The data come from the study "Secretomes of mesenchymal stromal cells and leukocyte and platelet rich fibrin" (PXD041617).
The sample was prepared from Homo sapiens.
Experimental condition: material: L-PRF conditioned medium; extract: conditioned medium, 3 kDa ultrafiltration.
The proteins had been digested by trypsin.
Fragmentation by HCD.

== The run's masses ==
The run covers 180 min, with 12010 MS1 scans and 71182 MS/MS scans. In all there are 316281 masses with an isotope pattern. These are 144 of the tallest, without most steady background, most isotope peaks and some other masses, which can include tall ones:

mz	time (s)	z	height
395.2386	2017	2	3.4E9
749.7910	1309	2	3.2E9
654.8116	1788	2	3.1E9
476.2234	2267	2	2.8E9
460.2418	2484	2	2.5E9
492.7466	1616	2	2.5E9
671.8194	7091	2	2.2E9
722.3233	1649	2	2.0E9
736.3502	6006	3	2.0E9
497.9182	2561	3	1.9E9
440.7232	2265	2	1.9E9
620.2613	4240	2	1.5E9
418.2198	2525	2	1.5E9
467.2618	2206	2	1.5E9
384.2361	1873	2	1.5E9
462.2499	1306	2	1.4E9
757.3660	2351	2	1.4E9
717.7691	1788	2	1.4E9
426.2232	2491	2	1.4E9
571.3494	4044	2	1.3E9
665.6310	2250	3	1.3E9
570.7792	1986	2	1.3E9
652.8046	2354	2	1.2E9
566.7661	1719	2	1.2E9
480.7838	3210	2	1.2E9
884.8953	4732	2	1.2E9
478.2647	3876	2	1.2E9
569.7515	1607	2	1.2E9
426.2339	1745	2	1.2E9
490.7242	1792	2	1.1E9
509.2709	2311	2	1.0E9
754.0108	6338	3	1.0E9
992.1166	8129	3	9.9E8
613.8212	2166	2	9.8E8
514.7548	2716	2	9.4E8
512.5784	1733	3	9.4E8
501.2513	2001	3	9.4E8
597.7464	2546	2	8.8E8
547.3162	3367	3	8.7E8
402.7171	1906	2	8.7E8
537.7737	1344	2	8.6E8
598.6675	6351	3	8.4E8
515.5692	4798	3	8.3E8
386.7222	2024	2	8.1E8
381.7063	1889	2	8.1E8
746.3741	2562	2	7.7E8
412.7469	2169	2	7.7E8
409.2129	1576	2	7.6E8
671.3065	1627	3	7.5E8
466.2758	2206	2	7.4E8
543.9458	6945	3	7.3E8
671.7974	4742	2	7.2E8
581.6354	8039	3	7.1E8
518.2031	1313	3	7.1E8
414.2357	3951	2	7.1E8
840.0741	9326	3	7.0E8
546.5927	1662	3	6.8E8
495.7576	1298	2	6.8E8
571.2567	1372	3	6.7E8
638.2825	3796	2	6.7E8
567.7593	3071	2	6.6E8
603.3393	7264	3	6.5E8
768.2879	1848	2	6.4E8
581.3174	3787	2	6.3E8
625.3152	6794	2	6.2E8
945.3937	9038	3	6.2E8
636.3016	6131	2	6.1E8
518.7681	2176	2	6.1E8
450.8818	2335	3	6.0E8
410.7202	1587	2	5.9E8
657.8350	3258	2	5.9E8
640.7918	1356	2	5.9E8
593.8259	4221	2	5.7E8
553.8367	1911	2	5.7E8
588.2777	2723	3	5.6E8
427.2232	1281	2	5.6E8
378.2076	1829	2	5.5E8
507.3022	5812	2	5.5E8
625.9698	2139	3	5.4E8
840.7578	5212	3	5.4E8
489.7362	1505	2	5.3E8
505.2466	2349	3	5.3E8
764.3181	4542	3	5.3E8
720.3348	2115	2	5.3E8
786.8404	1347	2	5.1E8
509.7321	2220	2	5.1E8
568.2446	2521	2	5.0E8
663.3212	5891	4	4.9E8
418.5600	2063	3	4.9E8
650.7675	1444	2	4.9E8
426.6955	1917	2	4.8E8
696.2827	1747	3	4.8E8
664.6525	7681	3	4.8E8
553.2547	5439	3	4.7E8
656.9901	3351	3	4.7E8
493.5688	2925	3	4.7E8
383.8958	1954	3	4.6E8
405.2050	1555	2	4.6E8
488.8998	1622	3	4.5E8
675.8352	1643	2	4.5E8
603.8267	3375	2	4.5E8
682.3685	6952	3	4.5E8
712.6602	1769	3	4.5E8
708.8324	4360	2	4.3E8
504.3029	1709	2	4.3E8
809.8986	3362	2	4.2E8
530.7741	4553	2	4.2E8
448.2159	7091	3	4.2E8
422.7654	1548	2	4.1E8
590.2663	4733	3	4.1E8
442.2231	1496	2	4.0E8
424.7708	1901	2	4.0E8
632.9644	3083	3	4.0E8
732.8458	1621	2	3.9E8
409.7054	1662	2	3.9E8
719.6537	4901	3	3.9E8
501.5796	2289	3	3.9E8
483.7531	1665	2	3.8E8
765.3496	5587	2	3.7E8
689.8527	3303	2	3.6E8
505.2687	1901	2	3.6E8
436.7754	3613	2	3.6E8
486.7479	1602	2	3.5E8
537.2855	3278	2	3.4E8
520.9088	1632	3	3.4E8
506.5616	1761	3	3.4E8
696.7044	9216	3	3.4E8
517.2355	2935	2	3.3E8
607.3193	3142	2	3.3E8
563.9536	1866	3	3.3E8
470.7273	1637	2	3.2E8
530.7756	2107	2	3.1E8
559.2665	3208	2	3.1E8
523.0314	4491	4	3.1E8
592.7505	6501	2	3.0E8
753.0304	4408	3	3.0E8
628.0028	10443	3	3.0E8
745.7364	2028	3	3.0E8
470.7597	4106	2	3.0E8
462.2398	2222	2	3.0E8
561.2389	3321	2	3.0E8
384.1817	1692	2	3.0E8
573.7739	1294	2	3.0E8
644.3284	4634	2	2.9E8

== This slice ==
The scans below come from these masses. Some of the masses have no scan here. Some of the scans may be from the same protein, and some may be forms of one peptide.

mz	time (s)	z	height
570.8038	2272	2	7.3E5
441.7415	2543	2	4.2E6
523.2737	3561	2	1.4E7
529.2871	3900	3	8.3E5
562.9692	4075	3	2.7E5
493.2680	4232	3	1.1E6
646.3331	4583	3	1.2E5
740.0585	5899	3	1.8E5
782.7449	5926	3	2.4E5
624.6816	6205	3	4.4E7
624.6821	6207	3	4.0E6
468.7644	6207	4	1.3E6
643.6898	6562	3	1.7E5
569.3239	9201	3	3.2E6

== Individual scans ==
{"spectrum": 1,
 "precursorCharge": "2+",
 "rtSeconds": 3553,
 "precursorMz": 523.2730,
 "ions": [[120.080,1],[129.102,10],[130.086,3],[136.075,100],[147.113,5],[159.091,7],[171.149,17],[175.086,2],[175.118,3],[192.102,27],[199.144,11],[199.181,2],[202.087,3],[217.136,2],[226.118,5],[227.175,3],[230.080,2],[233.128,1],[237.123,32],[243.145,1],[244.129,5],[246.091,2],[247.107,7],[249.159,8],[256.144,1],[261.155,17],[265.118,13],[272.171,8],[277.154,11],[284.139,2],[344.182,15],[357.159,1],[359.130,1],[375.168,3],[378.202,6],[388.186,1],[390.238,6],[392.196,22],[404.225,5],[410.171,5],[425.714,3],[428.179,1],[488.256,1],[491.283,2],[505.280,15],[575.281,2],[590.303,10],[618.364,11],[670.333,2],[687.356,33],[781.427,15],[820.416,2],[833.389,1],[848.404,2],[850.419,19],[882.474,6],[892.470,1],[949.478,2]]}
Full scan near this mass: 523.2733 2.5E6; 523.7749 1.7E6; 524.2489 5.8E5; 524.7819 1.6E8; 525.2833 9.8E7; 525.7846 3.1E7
Peak assignments: y1 +K (147.113); y2 +N (261.155); y3 +M (392.196); y4 +I (505.280); y5 +L (618.364); y6 +Y (781.427); y7 +T (882.474); b2 +YT (265.118); b3 +Y (428.179); y1-H2O (129.102); y1-NH3 (130.086); y2-H2O (243.145); y2-NH3 (244.129); y3-NH3 (375.168); y4-NH3 (488.256); b2-H2O (247.107); b3-H2O (410.171); a2 (237.123); internal-LI-CO (199.181); internal-LI (227.175); internal-MN (246.091); internal-YL-CO (249.159); internal-YL (277.154); internal-TYL (378.202); internal-YLI (390.238); internal-TYLI (491.283); imm(Y) (136.075)
Call: YTYLIMNK
Reliability: very strong, 99%
Source protein: Complement C3 (C3, P01024)

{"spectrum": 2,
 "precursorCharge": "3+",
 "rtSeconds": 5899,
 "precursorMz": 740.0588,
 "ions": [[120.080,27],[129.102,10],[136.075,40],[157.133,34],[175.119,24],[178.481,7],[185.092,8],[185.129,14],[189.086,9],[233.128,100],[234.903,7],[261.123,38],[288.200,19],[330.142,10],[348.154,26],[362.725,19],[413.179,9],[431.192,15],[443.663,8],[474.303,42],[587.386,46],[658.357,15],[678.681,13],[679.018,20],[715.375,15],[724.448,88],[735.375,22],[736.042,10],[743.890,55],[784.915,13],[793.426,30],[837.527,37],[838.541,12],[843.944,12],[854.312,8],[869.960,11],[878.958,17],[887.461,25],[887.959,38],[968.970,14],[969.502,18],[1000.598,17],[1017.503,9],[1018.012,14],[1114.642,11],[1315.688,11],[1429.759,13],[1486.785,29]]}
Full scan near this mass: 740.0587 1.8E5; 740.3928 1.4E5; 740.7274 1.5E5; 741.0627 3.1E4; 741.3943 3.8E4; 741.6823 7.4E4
Peak assignments: y1 +R (175.119); y2 +L (288.200); y4 +SV (474.303); y5 +L (587.386); y6 +H (724.448); y6^2 (362.725); y7 +L (837.527); y8 +Y (1000.598); y9 +N (1114.642); y11 +SN (1315.688); y11^2 (658.357); y12 +N (1429.759); y12^2 (715.375); y13 +G (1486.785); y13^2 (743.890); y14^2 +V (793.426); y15^2 +T (843.944); y16^2 +S (887.461); y18^3 +PY (678.681); b2 +AL (185.129); y13-NH3^2 (735.375); y14-NH3^2 (784.915); y16-NH3^2 (878.958); a2 (157.133); internal-ST (189.086); internal-PY-CO (233.128); internal-PY (261.123); internal-PYS-H2O (330.142); internal-PYS (348.154); imm(Y) (136.075); y18^3 M+1 (679.018); y16^2 M+1 (887.959)
Call: ALPYSTVGNSNNYLHLSVLR
Reliability: very strong, 99%
Source protein: Complement C3 (C3, P01024)

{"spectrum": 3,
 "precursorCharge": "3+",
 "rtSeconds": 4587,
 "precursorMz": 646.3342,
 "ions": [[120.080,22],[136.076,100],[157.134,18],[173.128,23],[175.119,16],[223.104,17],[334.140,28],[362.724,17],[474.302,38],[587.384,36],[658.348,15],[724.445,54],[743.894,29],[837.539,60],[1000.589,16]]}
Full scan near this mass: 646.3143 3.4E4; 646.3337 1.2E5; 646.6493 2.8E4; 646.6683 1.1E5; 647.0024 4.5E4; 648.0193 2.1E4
Relative to scan 2, this peptide measures about 281.17 Da lighter. The peaks in common include scan 2's y4, y5, y6, y6^2, y7, y8, y11^2 and y13^2.
Peak assignments: y1 +R (175.119); y4 +SVL (474.302); y5 +L (587.384); y6 +H (724.445); y6^2 (362.724); y7 +L (837.539); y8 +Y (1000.589); y11^2 +SNN (658.348); y13^2 +GN (743.894); b3-H2O (334.140); a2 (223.104); imm(Y) (136.076)
Call: YSTVGNSNNYLHLSVLR
Reliability: very strong, 99%
Source protein: Complement C3 (C3, P01024)

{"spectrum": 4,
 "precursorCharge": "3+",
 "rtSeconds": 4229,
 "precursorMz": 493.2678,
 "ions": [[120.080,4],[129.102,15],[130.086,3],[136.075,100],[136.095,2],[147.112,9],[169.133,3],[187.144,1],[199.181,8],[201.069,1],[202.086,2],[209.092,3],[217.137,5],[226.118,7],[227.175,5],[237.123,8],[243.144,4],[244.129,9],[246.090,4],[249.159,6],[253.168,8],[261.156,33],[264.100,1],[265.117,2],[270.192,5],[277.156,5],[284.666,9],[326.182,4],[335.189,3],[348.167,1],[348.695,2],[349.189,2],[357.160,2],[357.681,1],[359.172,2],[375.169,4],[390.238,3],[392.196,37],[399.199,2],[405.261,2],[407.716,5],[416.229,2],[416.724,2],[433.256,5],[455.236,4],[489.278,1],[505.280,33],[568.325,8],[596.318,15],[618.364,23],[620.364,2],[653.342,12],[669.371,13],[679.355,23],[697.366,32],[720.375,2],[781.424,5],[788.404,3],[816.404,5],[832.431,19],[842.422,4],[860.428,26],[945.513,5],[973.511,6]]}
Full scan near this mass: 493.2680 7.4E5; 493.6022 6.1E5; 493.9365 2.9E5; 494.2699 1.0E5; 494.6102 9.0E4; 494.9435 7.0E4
Compared with scan 1, the neutral mass is about 432.25 Da heavier. The peaks in common include that scan's y1, y2, y3, y4, y5 and y6. Moved by the same mass: scan 1's b2 to 697.366 (b5 here), b3 to 860.428 (b6 here).
Peak assignments: y1 +K (147.112); y2 +N (261.156); y3 +M (392.196); y4 +I (505.280); y5 +L (618.364); y6 +Y (781.424); b2 +IR (270.192); b3 +Y (433.256); b4 +Y (596.318); b5 +T (697.366); b5^2 (349.189); b6 +Y (860.428); b7 +L (973.511); y1-H2O (129.102); y1-NH3 (130.086); y2-H2O (243.144); y2-NH3 (244.129); y3-NH3 (375.169); b2-NH3 (253.168); b3-NH3 (416.229); b5-H2O (679.355); b6-H2O (842.422); a3 (405.261); a4 (568.325); a5 (669.371); a6 (832.431); a7 (945.513); internal-LI-CO (199.181); internal-LI (227.175); internal-YT-CO (237.123); internal-MN (246.090); internal-YL-CO (249.159); internal-YT (265.117); internal-YL (277.156); internal-IMN (359.172); internal-YLI (390.238); imm(Y) (136.075)
Call: IRYYTYLIMNK
Reliability: very strong, 99%
Source protein: Complement C3 (C3, P01024)

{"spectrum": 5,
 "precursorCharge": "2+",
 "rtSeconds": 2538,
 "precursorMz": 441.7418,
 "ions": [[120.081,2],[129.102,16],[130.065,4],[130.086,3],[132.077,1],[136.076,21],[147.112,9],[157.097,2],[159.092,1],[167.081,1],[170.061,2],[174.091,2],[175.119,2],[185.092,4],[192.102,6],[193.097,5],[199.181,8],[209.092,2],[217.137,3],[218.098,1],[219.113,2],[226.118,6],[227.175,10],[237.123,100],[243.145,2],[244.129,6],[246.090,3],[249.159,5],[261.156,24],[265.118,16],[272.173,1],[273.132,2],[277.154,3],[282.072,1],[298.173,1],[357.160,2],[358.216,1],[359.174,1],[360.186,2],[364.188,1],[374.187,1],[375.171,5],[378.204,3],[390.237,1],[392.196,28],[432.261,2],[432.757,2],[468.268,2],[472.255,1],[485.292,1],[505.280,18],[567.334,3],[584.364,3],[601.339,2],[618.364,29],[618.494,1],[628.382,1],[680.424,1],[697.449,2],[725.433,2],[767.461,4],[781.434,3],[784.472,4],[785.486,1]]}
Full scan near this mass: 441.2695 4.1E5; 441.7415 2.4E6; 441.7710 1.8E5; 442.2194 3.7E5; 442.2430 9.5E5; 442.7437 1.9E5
Against scan 1, this peptide measures about 163.06 Da lighter. Shared peaks include that scan's y1, y2, y3, y4, y5 and y6. Shifted by that mass: that scan's b3 to 265.118 (b2 here).
Peak assignments: y1 +K (147.112); y2 +N (261.156); y3 +M (392.196); y4 +I (505.280); y5 +L (618.364); y6 +Y (781.434); b2 +TY (265.118); b3 +L (378.204); y1-H2O (129.102); y1-NH3 (130.086); y2-H2O (243.145); y2-NH3 (244.129); y3-H2O (374.187); y3-NH3 (375.171); y5-NH3 (601.339); a2 (237.123); internal-LI-CO (199.181); internal-MN-CO (218.098); internal-LI (227.175); internal-MN (246.090); internal-YL-CO (249.159); internal-YL (277.154); internal-LIM (358.216); internal-IMN (359.174); internal-YLI (390.237); internal-LIMN (472.255); imm(Y) (136.076)
Call: TYLIMNK
Reliability: very strong, 99%
Source protein: Complement C3 (C3, P01024)

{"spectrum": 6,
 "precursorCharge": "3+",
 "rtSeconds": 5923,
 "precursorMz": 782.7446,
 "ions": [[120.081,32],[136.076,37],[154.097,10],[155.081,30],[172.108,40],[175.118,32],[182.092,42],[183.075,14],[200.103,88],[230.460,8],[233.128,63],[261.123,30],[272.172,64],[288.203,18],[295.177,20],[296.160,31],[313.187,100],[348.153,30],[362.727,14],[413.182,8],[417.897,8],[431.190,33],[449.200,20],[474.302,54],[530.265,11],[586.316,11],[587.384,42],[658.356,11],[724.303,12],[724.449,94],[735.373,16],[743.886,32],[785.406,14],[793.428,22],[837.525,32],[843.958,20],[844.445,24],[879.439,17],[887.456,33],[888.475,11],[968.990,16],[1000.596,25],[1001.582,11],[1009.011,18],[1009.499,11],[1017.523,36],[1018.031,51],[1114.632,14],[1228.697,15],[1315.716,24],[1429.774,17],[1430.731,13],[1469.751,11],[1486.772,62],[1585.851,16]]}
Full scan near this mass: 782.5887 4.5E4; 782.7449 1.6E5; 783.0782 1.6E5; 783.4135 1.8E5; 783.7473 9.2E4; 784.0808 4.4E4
Compared with scan 2, this peptide measures about 128.06 Da heavier. Shared peaks include that scan's y11, y11^2, y12, y13, y13^2, y14^2, y15^2 and y16^2. Moved by the same mass: that scan's b2 to 313.187 (b3 here).
Peak assignments: y1 +R (175.118); y2 +L (288.203); y4 +SV (474.302); y5 +L (587.384); y6 +H (724.449); y6^2 (362.727); y7 +L (837.525); y8 +Y (1000.596); y9 +N (1114.632); y10 +N (1228.697); y11 +S (1315.716); y11^2 (658.356); y12 +N (1429.774); y13 +G (1486.772); y13^2 (743.886); y14 +V (1585.851); y14^2 (793.428); y15^2 +T (843.958); y16^2 +S (887.456); y17^2 +Y (968.990); y18^2 +P (1017.523); b2 +QA (200.103); b3 +L (313.187); y13-NH3 (1469.751); y13-NH3^2 (735.373); y18-NH3^2 (1009.011); b2-H2O (182.092); b2-NH3 (183.075); b3-H2O (295.177); b3-NH3 (296.160); a2 (172.108); internal-PY-CO (233.128); internal-PY (261.123); internal-PYS (348.153); internal-PYST (449.200); imm(Y) (136.076); y18^2 M+1 (1018.031)
Call: QALPYSTVGNSNNYLHLSVLR
Reliability: very strong, 99%
Source protein: Complement C3 (C3, P01024)

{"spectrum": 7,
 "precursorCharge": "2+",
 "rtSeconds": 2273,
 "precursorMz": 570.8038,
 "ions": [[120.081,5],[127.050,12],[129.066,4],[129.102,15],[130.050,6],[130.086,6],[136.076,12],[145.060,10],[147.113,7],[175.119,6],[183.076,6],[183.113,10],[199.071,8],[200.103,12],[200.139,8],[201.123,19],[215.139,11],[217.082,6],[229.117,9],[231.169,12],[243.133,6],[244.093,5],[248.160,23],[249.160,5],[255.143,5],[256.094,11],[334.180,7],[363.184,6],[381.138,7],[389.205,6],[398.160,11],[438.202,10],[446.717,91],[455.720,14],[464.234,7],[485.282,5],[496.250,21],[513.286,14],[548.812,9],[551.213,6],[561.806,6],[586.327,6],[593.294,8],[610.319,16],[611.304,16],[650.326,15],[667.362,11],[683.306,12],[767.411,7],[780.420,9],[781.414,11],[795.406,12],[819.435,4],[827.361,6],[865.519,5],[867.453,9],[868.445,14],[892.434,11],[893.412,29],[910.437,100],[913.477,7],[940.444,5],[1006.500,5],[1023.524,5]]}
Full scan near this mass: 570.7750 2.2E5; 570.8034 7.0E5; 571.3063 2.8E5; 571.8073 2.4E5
Peak assignments: y2 +LV (231.169); y8 (913.477); b4 (513.286); b5 +P (610.319); b6 +G (667.362); b6^2 (334.180); b7 +Q (795.406); b8 +D (910.437); b8^2 (455.720); b9 +L (1023.524); y6-NH3 (611.304); b4-NH3 (496.250); b5-NH3 (593.294); b6-NH3 (650.326); b7-H2O^2 (389.205); b8-H2O (892.434); b8-NH3 (893.412); b8-H2O^2 (446.717); b9-NH3 (1006.500); a2 (200.139); a4 (485.282); a7 (767.411); p-H2O^2 (561.806); internal-DL-CO (201.123); internal-DL (229.117); internal-QD (244.093)
Call: QVREPGQDLV
Reliability: very strong, 99%
Source protein: Complement C3 (C3, P01024)

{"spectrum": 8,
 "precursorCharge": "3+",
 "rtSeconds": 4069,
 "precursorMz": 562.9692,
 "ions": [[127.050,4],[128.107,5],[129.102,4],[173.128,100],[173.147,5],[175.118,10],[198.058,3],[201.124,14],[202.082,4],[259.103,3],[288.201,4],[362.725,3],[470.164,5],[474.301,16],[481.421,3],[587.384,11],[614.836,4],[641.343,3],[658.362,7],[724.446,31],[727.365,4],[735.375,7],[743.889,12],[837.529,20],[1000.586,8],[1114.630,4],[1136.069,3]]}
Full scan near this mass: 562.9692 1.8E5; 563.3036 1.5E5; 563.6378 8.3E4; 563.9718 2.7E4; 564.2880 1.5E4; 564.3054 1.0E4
Compared with scan 3, the neutral mass is about 250.10 Da lighter. Shared peaks include that scan's y4, y5, y6, y6^2, y7, y8, y11^2 and y13^2.
Peak assignments: y1 +R (175.118); y2 +L (288.201); y4 +SV (474.301); y5 +L (587.384); y6 +H (724.446); y6^2 (362.725); y7 +L (837.529); y8 +Y (1000.586); y9 +N (1114.630); y10^2 +N (614.836); y11^2 +S (658.362); y13^2 +GN (743.889); b2 +TV (201.124); y13-NH3^2 (735.375); a2 (173.128); internal-NS (202.082); internal-GNS (259.103)
Call: TVGNSNNYLHLSVLR
Reliability: very strong, 99%
Source protein: Complement C3 (C3, P01024)

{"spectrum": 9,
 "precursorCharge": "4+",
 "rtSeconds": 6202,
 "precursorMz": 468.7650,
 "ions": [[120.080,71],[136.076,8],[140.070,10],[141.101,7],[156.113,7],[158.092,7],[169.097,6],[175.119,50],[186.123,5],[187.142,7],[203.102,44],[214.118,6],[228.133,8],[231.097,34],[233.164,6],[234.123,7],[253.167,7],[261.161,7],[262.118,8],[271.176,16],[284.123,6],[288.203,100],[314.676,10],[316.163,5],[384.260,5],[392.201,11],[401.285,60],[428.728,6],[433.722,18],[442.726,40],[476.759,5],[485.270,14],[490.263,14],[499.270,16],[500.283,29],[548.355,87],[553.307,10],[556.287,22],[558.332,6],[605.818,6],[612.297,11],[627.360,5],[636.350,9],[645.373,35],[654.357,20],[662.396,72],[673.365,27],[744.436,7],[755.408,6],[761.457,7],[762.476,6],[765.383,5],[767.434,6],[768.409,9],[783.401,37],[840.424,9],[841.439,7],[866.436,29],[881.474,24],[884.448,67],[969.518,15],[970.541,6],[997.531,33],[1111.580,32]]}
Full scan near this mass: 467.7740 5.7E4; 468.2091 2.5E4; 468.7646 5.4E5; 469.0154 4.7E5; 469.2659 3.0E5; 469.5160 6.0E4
Peak assignments: y1 +R (175.119); y2 +L (288.203); y3 +L (401.285); y4 +F (548.355); y5 +N (662.396); y6 +V (761.457); b2 +TE (231.097); b4 +LR (500.283); b6 +PG (654.357); b7 +E (783.401); b7^2 (392.201); b8 +T (884.448); b8^2 (442.726); b9 +L (997.531); b9^2 (499.270); b10 +N (1111.580); b10^2 (556.287); b11^2 +V (605.818); y1-NH3 (158.092); y2-NH3 (271.176); y3-NH3 (384.260); y5-NH3 (645.373); y6-NH3 (744.436); b6-H2O (636.350); b7-H2O (765.383); b8-H2O (866.436); b8-H2O^2 (433.722); b9-H2O^2 (490.263); a2 (203.102); a7 (755.408); internal-NV-CO (186.123); internal-NV (214.118); internal-LN (228.133); internal-FL-CO (233.164); internal-NF-CO (234.123); internal-FL (261.161); internal-NF (262.118); internal-PGE (284.123); internal-PGETLN (612.297); imm(F) (120.080)
Call: TELRPGETLNVNFLLR
Reliability: very strong, 99%
Source protein: Complement C3 (C3, P01024)

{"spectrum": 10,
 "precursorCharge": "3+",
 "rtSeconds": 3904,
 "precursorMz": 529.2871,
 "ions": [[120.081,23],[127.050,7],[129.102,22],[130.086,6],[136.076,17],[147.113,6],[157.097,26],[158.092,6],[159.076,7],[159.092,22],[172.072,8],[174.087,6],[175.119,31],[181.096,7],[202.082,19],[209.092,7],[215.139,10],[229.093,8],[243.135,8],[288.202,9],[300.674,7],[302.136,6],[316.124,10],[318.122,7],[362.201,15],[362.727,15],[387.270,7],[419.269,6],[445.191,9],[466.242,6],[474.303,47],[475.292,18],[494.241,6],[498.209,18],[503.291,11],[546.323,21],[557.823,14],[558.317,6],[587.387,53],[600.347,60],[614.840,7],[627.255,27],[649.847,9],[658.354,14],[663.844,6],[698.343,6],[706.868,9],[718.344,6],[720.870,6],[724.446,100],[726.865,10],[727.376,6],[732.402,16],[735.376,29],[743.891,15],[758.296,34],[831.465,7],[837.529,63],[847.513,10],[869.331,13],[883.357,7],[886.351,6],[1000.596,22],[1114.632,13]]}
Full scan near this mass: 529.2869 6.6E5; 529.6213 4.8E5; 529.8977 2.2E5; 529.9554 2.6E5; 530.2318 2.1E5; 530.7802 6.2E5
Against scan 8, this peptide measures about 101.05 Da lighter. Shared peaks include that scan's y6, y6^2, y7, y8, y9, y10^2, y11^2 and y13^2.
Peak assignments: y1 +R (175.119); y2 +L (288.202); y3 +V (387.270); y4 +S (474.303); y5 +L (587.387); y6 +H (724.446); y6^2 (362.727); y7 +L (837.529); y7^2 (419.269); y8 +Y (1000.596); y9 +N (1114.632); y9^2 (557.823); y10^2 +N (614.840); y11^2 +S (658.354); y13^2 +GN (743.891); b2 +VG (157.097); y1-NH3 (158.092); y11-NH3^2 (649.847); y12-NH3^2 (706.868); y13-NH3^2 (735.376); a2 (129.102); internal-GN (172.072); internal-NS-CO (174.087); internal-NS (202.082); internal-NN (229.093); internal-NSN (316.124); imm(Y) (136.076)
Call: VGNSNNYLHLSVLR
Reliability: very strong, 99%
Source protein: Complement C3 (C3, P01024)

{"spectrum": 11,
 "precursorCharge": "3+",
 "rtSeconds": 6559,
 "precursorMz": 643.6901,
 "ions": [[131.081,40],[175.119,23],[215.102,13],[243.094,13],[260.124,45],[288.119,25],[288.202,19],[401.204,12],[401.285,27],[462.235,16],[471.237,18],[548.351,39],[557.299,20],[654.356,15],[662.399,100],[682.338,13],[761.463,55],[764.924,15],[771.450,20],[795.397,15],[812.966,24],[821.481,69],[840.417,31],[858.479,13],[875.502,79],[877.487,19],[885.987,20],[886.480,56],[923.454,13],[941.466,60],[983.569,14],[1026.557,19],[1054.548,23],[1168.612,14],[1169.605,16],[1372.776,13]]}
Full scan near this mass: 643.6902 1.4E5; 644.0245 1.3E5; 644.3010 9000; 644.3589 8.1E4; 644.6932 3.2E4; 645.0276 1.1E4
Relative to scan 9, the neutral mass is about 57.02 Da heavier. Shared peaks include that scan's y1, y2, y3, y4, y5 and y6. Moved by the same mass, divided by the ion's charge: that scan's b2 to 288.119, b4 to 557.299, b7 to 840.417, b8 to 941.466, b8^2 to 471.237.
Peak assignments: y1 +R (175.119); y2 +L (288.202); y3 +L (401.285); y4 +F (548.351); y5 +N (662.399); y6 +V (761.463); y7 +N (875.502); y12 (1372.776); y13^2 +R (764.924); y14^2 +L (821.481); y15^2 +E (885.987); b2 +(+57.02)-TE (288.119); b3 +L (401.204); b4 +R (557.299); b5 +P (654.356); b7 +GE (840.417); b8 +T (941.466); b8^2 (471.237); b9 +L (1054.548); b10 +N (1168.612); y7-NH3 (858.479); y14-NH3^2 (812.966); y15-NH3^2 (877.487); b8-H2O (923.454); b8-H2O^2 (462.235); a1 (131.081); a2 (260.124); a9 (1026.557)
Call: (+57.02)-TELRPGETLNVNFLLR
Reliability: moderate, 80%
Next best: TE(+57.02)LRPGETLNVNFLLR, very weak, 5%
The fragments leave the site open.
Source protein: Complement C3 (C3, P01024)

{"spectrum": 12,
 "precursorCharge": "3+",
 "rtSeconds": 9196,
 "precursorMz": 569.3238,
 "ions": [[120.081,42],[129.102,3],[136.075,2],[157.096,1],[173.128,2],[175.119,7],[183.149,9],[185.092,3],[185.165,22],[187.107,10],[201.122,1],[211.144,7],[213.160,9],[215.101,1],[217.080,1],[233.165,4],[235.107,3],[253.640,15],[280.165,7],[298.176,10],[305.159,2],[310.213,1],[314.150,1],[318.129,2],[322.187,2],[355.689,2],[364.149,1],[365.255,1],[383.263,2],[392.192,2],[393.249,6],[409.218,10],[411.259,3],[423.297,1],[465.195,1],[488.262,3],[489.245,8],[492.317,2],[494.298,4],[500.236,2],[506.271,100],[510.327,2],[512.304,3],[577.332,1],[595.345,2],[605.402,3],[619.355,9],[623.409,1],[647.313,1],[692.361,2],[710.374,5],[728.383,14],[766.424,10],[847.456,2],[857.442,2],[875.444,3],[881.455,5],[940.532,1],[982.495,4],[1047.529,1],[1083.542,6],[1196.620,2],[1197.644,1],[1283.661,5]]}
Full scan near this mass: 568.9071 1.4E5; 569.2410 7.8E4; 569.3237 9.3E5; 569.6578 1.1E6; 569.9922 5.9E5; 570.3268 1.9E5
Peak assignments: y1 +R (175.119); y2 +F (322.187); y3 +S (409.218); y4 +P (506.271); y4^2 (253.640); y5 +I (619.355); y6 +F (766.424); y7 +D (881.455); y8 +T (982.495); y9 +T (1083.542); y10 +I (1196.620); y11 +S (1283.661); b2 +VL (213.160); b3 +P (310.213); b4 +L (423.297); b5 +S (510.327); b6 +I (623.409); b9 +TTD (940.532); y2-NH3 (305.159); y3-NH3 (392.192); y4-H2O (488.262); y4-NH3 (489.245); b5-H2O (492.317); b6-H2O (605.402); a2 (185.165); internal-PS-CO (157.096); internal-LS-CO (173.128); internal-LP-CO (183.149); internal-PS (185.092); internal-LS (201.122); internal-LP (211.144); internal-TD (217.080); internal-SF (235.107); internal-PLS-H2O (280.165); internal-PLS (298.176); internal-TTD (318.129); internal-TDF (364.149); internal-LPLS (411.259); internal-TTDF (465.195); internal-PLSIT (512.304); imm(F) (120.081)
Call: VLPLSITTDFIPSFR
Reliability: very strong, 99%
Source protein: Complement C3 (C3, P01024)

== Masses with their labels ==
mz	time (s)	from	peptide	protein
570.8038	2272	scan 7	QVREPGQDLV	C3
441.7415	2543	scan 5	TYLIMNK	C3
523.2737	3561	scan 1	YTYLIMNK	C3
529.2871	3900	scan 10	VGNSNNYLHLSVLR	C3
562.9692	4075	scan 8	TVGNSNNYLHLSVLR	C3
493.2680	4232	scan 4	IRYYTYLIMNK	C3
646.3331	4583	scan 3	YSTVGNSNNYLHLSVLR	C3
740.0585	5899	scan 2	ALPYSTVGNSNNYLHLSVLR	C3
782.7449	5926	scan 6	QALPYSTVGNSNNYLHLSVLR	C3
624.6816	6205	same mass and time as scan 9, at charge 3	TELRPGETLNVNFLLR	C3
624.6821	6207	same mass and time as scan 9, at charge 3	TELRPGETLNVNFLLR	C3
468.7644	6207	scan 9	TELRPGETLNVNFLLR	C3
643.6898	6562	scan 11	(+57.02)-TELRPGETLNVNFLLR (site uncertain)	C3
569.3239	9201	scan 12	VLPLSITTDFIPSFR	C3

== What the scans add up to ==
- Scans 1, 2, 3, 4, 5, 6, 7, 8, 9, 10, 11 and 12: 11 peptides of Complement C3 (C3, P01024). These scans cover residues 442-478, 487-497 and 506-530 of its 1663 residues.